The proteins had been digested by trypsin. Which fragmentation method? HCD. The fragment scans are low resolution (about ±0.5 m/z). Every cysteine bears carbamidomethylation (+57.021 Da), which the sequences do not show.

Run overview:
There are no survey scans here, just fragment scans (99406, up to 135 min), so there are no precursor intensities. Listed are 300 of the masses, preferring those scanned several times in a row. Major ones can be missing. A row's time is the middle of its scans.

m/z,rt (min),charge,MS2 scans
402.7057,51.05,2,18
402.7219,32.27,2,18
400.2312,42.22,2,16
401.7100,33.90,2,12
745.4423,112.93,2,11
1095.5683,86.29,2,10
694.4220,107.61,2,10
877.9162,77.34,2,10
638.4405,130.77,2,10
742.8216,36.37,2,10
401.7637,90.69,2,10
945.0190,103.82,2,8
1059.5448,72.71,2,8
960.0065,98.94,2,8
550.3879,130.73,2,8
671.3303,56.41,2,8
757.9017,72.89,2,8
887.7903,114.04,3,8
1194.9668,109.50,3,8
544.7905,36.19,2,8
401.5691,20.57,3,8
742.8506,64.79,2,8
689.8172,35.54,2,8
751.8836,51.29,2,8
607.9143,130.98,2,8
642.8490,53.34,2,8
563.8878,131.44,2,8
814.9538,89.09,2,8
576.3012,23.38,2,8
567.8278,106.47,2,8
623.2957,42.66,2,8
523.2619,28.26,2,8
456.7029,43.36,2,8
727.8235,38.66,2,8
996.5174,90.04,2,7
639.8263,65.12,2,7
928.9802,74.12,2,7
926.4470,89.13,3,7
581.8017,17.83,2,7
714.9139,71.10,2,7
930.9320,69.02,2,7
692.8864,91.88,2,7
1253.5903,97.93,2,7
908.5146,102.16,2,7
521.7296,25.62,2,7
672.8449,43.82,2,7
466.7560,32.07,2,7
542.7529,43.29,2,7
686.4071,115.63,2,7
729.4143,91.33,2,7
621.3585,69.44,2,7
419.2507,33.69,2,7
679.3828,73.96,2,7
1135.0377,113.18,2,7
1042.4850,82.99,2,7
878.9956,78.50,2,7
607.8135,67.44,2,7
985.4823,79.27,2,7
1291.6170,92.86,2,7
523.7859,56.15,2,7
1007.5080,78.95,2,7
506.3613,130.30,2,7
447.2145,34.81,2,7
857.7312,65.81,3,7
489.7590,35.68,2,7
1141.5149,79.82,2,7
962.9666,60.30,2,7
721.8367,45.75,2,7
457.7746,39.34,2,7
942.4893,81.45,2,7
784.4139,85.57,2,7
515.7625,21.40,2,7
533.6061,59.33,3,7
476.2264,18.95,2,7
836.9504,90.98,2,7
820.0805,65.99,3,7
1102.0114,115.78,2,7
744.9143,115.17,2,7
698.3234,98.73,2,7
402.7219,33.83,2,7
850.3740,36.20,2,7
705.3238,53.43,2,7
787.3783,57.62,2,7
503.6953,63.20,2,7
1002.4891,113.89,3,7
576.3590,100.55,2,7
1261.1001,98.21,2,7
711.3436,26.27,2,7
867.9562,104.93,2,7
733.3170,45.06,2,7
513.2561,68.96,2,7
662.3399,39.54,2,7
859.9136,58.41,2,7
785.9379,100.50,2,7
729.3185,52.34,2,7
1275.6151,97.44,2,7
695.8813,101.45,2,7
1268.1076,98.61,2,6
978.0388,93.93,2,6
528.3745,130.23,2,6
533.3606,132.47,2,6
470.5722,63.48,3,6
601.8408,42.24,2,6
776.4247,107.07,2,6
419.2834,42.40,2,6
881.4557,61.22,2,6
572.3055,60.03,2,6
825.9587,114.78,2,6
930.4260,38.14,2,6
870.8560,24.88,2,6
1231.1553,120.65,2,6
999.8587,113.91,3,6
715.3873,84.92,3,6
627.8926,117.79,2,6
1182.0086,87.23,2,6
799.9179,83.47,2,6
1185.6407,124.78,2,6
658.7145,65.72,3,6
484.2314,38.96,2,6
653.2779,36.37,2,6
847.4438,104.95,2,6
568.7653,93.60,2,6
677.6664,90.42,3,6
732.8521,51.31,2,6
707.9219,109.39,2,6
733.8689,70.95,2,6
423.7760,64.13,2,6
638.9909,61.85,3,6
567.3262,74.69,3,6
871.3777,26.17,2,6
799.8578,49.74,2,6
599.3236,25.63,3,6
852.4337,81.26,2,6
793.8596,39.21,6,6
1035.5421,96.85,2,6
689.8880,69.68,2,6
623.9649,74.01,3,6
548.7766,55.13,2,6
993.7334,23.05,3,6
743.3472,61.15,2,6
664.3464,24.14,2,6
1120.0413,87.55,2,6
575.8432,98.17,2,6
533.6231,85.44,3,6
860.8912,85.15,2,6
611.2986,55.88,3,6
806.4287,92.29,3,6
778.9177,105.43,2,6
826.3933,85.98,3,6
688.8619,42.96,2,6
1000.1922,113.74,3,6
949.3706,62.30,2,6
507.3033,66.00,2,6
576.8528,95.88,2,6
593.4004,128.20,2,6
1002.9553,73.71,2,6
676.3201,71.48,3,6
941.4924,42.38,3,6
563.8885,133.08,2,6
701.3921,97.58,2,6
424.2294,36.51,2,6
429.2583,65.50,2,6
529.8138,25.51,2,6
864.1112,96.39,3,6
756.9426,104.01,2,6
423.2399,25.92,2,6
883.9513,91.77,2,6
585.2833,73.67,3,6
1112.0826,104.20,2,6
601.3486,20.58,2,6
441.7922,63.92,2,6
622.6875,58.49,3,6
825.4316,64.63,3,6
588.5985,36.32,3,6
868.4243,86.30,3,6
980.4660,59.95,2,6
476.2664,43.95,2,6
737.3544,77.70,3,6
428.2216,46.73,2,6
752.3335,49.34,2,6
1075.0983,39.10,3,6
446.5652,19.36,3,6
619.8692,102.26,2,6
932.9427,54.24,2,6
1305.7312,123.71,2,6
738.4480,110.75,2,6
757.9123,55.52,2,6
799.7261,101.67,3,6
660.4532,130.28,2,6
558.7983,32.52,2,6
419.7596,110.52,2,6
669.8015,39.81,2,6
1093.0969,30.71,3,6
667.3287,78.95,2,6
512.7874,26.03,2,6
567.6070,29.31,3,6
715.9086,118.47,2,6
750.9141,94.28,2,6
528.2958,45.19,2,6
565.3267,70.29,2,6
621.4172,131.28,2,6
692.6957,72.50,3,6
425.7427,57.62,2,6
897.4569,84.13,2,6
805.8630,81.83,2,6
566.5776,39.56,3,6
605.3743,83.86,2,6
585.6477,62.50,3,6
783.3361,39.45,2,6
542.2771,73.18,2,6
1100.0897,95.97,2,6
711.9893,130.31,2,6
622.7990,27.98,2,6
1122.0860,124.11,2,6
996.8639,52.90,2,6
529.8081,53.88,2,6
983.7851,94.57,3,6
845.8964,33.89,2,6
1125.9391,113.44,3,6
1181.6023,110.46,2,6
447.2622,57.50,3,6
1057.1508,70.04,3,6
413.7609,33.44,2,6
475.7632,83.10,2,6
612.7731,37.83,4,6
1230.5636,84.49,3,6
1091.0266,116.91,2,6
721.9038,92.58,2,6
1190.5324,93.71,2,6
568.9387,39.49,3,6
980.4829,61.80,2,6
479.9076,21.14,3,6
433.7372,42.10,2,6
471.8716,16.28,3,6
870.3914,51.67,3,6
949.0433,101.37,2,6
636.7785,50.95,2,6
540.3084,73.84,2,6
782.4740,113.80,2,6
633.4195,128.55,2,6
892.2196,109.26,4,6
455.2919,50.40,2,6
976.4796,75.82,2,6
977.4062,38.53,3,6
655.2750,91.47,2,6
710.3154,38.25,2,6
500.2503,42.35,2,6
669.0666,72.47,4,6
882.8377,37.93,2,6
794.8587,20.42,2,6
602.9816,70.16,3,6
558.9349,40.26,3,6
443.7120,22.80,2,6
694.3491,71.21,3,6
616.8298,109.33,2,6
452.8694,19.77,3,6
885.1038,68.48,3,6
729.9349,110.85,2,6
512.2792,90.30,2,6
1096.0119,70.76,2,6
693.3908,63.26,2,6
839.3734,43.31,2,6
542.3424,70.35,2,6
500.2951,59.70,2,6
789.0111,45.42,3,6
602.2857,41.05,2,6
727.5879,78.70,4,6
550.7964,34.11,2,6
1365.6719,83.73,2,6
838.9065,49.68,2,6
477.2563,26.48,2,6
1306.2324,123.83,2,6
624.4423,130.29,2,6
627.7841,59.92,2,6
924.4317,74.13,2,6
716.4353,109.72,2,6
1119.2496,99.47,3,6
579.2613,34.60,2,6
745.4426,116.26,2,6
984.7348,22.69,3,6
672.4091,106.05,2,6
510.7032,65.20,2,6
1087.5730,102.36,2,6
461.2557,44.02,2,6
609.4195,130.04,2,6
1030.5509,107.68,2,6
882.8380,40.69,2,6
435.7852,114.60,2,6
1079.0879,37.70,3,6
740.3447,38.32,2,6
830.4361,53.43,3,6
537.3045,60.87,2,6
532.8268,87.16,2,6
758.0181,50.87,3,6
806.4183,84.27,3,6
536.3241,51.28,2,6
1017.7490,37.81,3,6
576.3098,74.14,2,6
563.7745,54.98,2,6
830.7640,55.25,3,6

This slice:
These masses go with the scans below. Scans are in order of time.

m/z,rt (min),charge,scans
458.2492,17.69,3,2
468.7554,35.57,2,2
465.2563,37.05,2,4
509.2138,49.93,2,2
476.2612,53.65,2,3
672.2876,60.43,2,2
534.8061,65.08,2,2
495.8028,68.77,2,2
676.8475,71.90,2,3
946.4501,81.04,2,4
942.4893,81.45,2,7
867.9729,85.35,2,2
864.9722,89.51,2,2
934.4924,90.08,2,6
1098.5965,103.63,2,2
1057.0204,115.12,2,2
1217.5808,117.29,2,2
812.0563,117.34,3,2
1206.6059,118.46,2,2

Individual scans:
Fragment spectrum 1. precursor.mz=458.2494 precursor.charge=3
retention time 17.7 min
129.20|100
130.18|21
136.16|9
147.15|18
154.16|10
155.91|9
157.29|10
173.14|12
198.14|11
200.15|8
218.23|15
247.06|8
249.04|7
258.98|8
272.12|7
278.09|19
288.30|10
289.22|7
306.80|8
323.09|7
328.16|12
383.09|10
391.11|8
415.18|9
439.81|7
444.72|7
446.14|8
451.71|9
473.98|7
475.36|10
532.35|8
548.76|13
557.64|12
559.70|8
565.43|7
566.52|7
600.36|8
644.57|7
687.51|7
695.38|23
Assigned peaks: 129.20 y1-H2O, 136.16 Y immonium, 147.15 y1, 157.29 b3(2+), 200.15 y2-H2O, 218.23 y2, 328.16 y3-H2O, 473.98 y8(2+), 532.35 y5, 566.52 y10(2+), 695.38 y6
Sequence: LKANHNYSVQAK
Confidence: 99%

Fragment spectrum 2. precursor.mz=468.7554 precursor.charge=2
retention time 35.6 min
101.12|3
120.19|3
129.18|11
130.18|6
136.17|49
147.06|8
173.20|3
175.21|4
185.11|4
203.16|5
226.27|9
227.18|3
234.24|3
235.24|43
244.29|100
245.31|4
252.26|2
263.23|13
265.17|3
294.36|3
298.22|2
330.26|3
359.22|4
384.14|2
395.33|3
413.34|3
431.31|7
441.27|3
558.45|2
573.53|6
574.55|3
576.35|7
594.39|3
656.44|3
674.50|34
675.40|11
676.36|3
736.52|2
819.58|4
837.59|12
Assigned peaks: 129.18 y1-H2O, 136.17 Y immonium, 147.06 y1, 226.27 y2-H2O, 235.24 a2, 244.29 y2, 263.23 b2, 359.22 y3, 573.53 y5, 574.55 y5 13C, 656.44 y6-H2O, 674.50 y6, 819.58 y7-H2O, 837.59 y7
Sequence: VYTTLDPK
Confidence: 99%

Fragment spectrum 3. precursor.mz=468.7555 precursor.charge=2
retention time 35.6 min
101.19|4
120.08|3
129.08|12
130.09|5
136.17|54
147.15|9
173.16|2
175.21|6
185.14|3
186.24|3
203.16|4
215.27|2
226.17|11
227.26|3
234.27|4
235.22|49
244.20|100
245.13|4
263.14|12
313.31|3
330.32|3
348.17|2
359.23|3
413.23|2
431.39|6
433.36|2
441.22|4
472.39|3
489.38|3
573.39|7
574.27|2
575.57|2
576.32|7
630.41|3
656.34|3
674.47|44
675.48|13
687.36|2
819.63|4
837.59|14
Same precursor as scan 2 and at about the same time. Recurring here: scan 2's b2, y1, y2, y3, y5, y6 and y7.
Assigned peaks: 129.08 y1-H2O, 136.17 Y immonium, 147.15 y1, 226.17 y2-H2O, 235.22 a2, 244.20 y2, 263.14 b2, 359.23 y3, 472.39 y4, 573.39 y5, 574.27 y5 13C, 656.34 y6-H2O, 674.47 y6, 675.48 y6 13C, 837.59 y7
Sequence: VYTTLDPK
Confidence: 99%

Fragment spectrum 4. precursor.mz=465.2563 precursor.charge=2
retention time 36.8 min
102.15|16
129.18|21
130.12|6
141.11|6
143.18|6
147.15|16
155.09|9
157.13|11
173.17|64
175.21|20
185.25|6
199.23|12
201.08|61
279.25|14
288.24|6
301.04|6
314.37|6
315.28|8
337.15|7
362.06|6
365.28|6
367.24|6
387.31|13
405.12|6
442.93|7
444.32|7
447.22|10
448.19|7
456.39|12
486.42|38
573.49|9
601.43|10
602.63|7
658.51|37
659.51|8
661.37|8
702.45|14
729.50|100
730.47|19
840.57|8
Assigned peaks: 157.13 y1-H2O, 173.17 a2, 175.21 y1, 201.08 b2, 365.28 y7(2+), 387.31 y3, 444.32 b5, 456.39 precursor-H2O(2+), 486.42 y4, 601.43 y5, 658.51 y6, 659.51 y6 13C, 729.50 y7, 730.47 y7 13C, 840.57 y8-H2O
Sequence: AEAGDVLVR
Confidence: 99%

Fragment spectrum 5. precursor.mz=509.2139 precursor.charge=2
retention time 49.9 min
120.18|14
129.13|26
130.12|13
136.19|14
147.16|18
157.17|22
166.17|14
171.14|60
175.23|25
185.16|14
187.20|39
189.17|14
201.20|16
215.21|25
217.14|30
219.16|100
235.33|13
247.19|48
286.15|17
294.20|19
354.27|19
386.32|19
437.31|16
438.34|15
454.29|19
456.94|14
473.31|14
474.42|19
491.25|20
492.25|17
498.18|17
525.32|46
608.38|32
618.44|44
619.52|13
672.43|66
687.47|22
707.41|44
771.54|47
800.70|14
Assigned peaks: 120.18 F immonium, 129.13 y1-H2O, 147.16 y1, 219.16 a2, 247.19 b2, 294.20 y2, 386.32 y6(2+), 454.29 y3, 525.32 y4, 672.43 y5, 771.54 y6
Sequence: DMVM(ox)ACFK
Confidence: 98%

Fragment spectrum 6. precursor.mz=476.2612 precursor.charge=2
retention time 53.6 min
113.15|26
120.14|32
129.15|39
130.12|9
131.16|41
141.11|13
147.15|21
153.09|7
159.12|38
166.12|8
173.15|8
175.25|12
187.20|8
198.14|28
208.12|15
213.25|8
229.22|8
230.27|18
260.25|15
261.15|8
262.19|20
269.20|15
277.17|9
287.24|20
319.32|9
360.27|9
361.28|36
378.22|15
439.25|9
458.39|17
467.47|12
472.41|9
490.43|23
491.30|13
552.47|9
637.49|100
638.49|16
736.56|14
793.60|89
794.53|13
Assigned peaks: 120.14 F immonium, 129.15 y1-H2O, 131.16 a2, 141.11 b2-H2O, 147.15 y1, 159.12 b2, 198.14 b3-H2O, 260.25 y2, 319.32 y5(2+), 361.28 y3, 467.47 precursor-H2O(2+), 472.41 y4-H2O, 490.43 y4, 637.49 y5, 638.49 y5 13C, 736.56 y6, 793.60 y7, 794.53 y7 13C
Sequence: GTGVFETLK
Confidence: 99%

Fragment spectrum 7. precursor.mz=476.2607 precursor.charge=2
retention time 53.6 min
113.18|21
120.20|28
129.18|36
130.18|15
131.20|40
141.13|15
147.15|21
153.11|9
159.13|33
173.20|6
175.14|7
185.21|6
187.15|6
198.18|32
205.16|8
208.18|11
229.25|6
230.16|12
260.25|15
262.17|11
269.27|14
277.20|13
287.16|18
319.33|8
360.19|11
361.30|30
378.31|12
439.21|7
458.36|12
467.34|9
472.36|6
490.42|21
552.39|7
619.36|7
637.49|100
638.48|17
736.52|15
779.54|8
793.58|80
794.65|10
The same precursor as scan 6 and at about the same time. Recurring here: scan 6's y1, y2, y3, y4, y5, y5(2+), y6 and y7.
Assigned peaks: 120.20 F immonium, 129.18 y1-H2O, 131.20 a2, 141.13 b2-H2O, 147.15 y1, 159.13 b2, 198.18 b3-H2O, 260.25 y2, 319.33 y5(2+), 361.30 y3, 467.34 precursor-H2O(2+), 472.36 y4-H2O, 490.42 y4, 619.36 y5-H2O, 637.49 y5, 638.48 y5 13C, 736.52 y6, 793.58 y7, 794.65 y7 13C
Sequence: GTGVFETLK
Confidence: 99%

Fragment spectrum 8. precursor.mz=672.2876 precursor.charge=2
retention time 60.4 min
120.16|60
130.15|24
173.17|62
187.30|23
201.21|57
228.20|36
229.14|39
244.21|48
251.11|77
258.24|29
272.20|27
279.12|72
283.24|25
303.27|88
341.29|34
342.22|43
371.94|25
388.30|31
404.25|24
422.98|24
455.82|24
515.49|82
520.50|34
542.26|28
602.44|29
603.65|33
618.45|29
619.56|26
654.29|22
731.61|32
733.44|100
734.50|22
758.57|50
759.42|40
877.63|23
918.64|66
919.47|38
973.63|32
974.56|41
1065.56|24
Assigned peaks: 120.16 F immonium, 251.11 a2, 279.12 b2, 303.27 y2, 515.49 y4, 602.44 y5, 733.44 y6, 734.50 y6 13C, 918.64 y8, 919.47 y8 13C, 1065.56 y9
Sequence: DYFGQMSPDQR
Confidence: 99%

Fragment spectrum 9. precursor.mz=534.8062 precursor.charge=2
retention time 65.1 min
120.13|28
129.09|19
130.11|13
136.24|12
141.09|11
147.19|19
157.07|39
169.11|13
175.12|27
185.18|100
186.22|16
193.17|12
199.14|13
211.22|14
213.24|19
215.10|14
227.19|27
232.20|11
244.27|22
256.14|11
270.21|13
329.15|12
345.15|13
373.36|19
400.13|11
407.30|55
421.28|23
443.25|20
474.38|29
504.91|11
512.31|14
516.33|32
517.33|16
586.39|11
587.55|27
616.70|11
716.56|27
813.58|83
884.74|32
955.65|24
Assigned peaks: 157.07 a2 or y1-H2O, 175.12 y1, 185.18 b2, 232.20 y2, 256.14 b3, 345.15 y3, 407.30 y7(2+), 474.38 y4, 587.55 y5, 716.56 y6, 813.58 y7, 884.74 y8, 955.65 y9
Sequence: LAAPELELGR
Confidence: 99%

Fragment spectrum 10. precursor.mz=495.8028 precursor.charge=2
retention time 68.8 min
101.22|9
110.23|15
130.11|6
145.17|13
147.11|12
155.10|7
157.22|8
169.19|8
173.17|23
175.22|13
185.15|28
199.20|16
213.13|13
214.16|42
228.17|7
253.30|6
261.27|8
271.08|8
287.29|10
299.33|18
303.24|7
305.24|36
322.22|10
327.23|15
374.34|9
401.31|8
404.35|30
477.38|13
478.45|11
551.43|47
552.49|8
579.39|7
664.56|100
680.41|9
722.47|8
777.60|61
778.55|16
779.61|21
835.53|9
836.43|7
Assigned peaks: 130.11 y1-NH3, 147.11 y1, 214.16 b3, 287.29 y3-H2O, 299.33 a4, 305.24 y3, 327.23 b4, 404.35 y4, 551.43 y5, 552.49 y5 13C, 664.56 y6, 777.60 y7, 778.55 y7 13C
Sequence: GGVILFVGTK
Confidence: 99%

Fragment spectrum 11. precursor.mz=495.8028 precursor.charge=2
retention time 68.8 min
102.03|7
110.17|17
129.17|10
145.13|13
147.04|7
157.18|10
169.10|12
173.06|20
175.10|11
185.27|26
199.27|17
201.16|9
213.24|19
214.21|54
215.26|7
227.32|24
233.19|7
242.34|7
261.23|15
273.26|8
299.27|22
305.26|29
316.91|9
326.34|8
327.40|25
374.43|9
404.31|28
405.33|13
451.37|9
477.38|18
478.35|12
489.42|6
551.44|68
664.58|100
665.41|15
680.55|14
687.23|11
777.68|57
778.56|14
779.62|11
The same precursor as scan 10 and at about the same time. The peaks in common include scan 10's b3, b4, y1, y3, y4, y5, y6 and y7.
Assigned peaks: 129.17 y1-H2O, 147.04 y1, 214.21 b3, 299.27 a4, 305.26 y3, 327.40 b4, 404.31 y4, 551.44 y5, 664.58 y6, 665.41 y6 13C, 777.68 y7, 778.56 y7 13C
Sequence: GGVILFVGTK
Confidence: 99%

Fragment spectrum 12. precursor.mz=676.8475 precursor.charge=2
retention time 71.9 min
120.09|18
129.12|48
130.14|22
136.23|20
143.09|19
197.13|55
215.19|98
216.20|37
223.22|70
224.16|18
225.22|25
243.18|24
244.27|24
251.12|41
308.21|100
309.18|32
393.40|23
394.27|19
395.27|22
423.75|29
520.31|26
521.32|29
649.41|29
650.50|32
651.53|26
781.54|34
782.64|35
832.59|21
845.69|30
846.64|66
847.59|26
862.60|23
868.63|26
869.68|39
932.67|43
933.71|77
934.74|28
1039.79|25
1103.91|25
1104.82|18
Assigned peaks: 136.23 Y immonium, 223.22 a2, 251.12 b2, 308.21 b3, 393.40 a4, 520.31 y4, 845.69 y7, 932.67 y8
Sequence: SYGISPDIVM(ox)VR
Confidence: 90%

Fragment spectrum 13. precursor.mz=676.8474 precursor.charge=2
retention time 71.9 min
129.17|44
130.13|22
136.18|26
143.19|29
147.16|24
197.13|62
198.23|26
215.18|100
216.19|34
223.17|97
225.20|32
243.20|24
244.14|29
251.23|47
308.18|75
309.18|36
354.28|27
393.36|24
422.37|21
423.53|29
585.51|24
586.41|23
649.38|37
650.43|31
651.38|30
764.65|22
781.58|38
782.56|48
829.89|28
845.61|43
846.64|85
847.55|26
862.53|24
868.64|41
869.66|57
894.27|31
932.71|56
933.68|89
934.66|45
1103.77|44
The same precursor as scan 12 and at about the same time. Shared peaks include scan 12's b2, b3, y7 and y8.
Assigned peaks: 136.18 Y immonium, 223.17 a2, 251.23 b2, 308.18 b3, 393.36 a4, 423.53 y7(2+), 845.61 y7, 932.71 y8
Sequence: SYGISPDIVM(ox)VR
Confidence: 90%

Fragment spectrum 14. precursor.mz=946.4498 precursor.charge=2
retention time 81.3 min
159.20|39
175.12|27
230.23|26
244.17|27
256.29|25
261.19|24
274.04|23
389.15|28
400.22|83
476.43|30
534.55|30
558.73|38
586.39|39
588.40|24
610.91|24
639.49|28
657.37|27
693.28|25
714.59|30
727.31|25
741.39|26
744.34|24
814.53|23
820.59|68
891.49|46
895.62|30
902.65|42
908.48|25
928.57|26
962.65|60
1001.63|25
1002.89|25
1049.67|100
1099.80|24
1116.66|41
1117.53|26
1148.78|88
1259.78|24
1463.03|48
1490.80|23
Assigned peaks: 159.20 W immonium, 175.12 y1, 400.22 y3, 586.39 y5, 639.49 y6-H2O, 657.37 y6, 727.31 b7-NH3, 744.34 b7, 820.59 y7, 891.49 y8, 962.65 y9, 1001.63 b10, 1049.67 y10, 1148.78 y11, 1463.03 y14
Sequence: AGWDSNLVSAAYAGEPQR
Confidence: 99%

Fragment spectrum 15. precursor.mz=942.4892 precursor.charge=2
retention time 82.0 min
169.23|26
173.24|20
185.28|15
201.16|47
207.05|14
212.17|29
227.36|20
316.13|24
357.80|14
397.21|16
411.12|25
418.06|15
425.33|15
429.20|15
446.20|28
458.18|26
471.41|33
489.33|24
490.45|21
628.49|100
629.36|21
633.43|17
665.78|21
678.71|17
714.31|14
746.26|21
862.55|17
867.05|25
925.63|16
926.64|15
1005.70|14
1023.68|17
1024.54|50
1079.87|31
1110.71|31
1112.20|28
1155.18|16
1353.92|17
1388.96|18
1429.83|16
Assigned peaks: 173.24 a2, 201.16 b2, 316.13 b3, 429.20 b4, 628.49 y5, 629.36 y5 13C, 1005.70 y9-H2O, 1023.68 y9, 1110.71 y10, 1353.92 b13
Sequence: SLDLVM(ox)VSPQAVPPVCR
Confidence: 99%

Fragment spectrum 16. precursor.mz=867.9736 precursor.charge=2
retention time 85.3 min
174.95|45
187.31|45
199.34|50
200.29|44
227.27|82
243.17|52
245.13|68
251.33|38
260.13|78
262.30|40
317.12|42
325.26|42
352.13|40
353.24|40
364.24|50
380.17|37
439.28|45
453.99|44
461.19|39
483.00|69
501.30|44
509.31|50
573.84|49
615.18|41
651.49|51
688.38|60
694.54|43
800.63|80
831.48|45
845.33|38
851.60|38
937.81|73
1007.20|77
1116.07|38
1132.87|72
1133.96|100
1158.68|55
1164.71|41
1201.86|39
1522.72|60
Assigned peaks: 174.95 y1, 199.34 a2, 227.27 b2, 439.28 b4, 501.30 y4, 800.63 y7, 937.81 y8
Sequence: ILVIEDDHDIANVLR
Confidence: 90%

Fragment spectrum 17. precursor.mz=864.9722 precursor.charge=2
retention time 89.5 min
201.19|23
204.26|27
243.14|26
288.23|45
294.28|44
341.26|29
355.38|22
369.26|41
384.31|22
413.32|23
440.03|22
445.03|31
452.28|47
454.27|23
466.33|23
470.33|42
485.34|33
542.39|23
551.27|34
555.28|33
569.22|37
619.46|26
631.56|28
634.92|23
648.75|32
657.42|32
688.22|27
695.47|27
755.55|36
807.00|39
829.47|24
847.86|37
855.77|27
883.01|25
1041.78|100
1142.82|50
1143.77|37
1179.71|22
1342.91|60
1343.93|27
Assigned peaks: 204.26 y2, 288.23 b3, 369.26 b4-H2O, 470.33 b5-H2O, 688.22 b7, 829.47 y8, 1041.78 y10, 1142.82 y11, 1143.77 y11 13C, 1342.91 y13, 1343.93 y13 13C
Sequence: DATVTVTPDQLSLAIGK
Confidence: 90%

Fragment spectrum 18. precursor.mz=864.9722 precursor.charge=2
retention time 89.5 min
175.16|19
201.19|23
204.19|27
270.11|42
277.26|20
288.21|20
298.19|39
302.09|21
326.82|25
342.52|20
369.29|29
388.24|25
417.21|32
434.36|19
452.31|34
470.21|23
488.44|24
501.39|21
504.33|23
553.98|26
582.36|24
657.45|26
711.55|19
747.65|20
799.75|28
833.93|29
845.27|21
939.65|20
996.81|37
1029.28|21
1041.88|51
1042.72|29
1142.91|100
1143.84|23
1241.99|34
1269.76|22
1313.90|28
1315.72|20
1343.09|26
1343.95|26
Same precursor as scan 17 and at about the same time. Shared peaks include scan 17's b3, y10, y11 and y13.
Assigned peaks: 288.21 b3, 369.29 b4-H2O, 488.44 b5, 1041.88 y10, 1042.72 y10 13C, 1142.91 y11, 1143.84 y11 13C, 1241.99 y12, 1313.90 a13, 1343.09 y13, 1343.95 y13 13C
Sequence: DATVTVTPDQLSLAIGK
Confidence: 99%

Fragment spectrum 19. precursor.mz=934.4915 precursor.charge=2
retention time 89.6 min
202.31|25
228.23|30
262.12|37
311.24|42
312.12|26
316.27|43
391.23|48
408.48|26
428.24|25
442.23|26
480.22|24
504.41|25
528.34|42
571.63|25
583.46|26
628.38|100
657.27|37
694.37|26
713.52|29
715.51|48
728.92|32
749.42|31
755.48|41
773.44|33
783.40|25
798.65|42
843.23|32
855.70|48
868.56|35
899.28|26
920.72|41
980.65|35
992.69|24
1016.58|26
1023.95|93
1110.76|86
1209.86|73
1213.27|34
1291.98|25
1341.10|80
Against scan 15, the neutral mass is about 16.00 Da lighter. Recurring here: that scan's b3, y5, y9 and y10.
Assigned peaks: 316.27 b3, 528.34 b5, 628.38 y5, 798.65 y7, 1023.95 y9, 1110.76 y10, 1209.86 y11, 1341.10 y12
Sequence: SLDLVMVSPQAVPPVCR
Confidence: 90%

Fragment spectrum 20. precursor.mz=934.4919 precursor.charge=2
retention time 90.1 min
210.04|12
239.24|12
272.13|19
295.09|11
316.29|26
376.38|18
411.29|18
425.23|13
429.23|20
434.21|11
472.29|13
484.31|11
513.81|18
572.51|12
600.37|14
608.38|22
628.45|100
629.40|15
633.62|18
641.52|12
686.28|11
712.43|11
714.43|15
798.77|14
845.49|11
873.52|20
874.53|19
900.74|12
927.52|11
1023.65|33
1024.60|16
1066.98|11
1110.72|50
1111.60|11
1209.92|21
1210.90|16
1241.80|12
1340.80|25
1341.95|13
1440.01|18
The same precursor as scan 19. The peaks in common include scan 19's b3, y5, y9, y10 and y12.
Assigned peaks: 316.29 b3, 411.29 b4-H2O, 429.23 b4, 434.21 y3, 628.45 y5, 629.40 y5 13C, 641.52 b6-H2O, 845.49 b8, 1023.65 y9, 1024.60 y9 13C, 1110.72 y10, 1111.60 y10 13C, 1340.80 y12, 1341.95 y12 13C, 1440.01 y13
Sequence: SLDLVMVSPQAVPPVCR
Confidence: 99%

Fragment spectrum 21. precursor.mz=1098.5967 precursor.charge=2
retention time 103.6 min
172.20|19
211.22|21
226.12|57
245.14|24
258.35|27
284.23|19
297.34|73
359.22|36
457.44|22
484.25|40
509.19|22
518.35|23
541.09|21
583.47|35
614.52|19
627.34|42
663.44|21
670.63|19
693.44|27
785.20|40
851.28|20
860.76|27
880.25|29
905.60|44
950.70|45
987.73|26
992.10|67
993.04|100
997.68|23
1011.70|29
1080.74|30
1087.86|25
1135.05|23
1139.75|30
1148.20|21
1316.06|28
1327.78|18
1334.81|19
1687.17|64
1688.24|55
Assigned peaks: -
Sequence: unassigned

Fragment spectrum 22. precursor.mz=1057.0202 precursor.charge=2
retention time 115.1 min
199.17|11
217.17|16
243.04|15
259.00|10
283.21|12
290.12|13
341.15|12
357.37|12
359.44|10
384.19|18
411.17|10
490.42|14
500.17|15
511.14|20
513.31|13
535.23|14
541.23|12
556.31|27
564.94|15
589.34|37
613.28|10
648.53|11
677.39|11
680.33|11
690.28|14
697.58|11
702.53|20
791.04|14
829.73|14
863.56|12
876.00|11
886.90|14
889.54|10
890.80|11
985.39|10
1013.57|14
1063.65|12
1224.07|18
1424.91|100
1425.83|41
Assigned peaks: -
Sequence: unknown

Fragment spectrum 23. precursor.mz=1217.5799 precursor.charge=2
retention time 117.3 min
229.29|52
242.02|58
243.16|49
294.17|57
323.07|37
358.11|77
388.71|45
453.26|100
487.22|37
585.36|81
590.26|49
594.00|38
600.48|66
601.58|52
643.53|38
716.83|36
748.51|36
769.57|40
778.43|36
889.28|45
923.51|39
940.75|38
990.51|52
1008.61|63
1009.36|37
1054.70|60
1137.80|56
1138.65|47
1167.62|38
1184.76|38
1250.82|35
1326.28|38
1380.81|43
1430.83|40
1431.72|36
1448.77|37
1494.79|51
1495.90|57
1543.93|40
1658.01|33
Assigned peaks: 294.17 y2, 600.48 b5, 778.43 y6, 923.51 b8-NH3, 940.75 b8, 1008.61 y8, 1137.80 y9, 1138.65 y9 13C, 1184.76 b10, 1250.82 y10, 1494.79 y12, 1495.90 y12 13C
Sequence: ELLDELNLDELETELNEQM(ox)K
Confidence: 90%

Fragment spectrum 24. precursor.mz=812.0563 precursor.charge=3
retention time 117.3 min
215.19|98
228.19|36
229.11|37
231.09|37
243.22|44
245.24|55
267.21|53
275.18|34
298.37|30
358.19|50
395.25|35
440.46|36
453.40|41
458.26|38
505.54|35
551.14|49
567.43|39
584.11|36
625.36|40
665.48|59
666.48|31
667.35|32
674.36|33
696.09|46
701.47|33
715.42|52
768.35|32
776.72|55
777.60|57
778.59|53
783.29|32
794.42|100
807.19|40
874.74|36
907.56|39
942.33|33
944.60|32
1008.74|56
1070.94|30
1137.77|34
Assigned peaks: 215.19 a2, 243.22 b2, 584.11 b10-H2O(2+), 665.48 y5, 666.48 y5 13C, 907.56 y7, 1008.74 y8, 1137.77 y9
Sequence: ELLDELNLDELETELNEQM(ox)K
Confidence: 90%

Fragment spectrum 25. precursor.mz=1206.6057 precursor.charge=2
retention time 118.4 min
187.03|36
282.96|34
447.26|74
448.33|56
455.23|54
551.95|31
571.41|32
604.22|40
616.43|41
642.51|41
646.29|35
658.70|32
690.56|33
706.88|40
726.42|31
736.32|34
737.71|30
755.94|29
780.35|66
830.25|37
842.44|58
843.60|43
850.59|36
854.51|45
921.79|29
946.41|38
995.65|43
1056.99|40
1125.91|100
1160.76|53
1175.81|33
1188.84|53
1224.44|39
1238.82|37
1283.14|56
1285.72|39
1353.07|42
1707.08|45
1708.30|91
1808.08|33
Assigned peaks: -
Sequence: no peptide assigned

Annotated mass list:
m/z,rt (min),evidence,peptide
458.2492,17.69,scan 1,LKANHNYSVQAK
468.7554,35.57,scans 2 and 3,VYTTLDPK
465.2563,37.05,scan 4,AEAGDVLVR
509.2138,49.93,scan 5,DMVM(ox)ACFK
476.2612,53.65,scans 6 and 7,GTGVFETLK
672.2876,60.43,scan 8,DYFGQMSPDQR
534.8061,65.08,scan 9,LAAPELELGR
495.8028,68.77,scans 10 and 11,GGVILFVGTK
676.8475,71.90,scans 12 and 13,SYGISPDIVM(ox)VR
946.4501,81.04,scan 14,AGWDSNLVSAAYAGEPQR
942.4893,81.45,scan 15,SLDLVM(ox)VSPQAVPPVCR
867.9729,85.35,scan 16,ILVIEDDHDIANVLR
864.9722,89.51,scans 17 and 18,DATVTVTPDQLSLAIGK
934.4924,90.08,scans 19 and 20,SLDLVMVSPQAVPPVCR
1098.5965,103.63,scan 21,unassigned
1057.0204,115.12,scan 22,unassigned
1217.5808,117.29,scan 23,ELLDELNLDELETELNEQM(ox)K
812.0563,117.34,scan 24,ELLDELNLDELETELNEQM(ox)K
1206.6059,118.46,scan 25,unassigned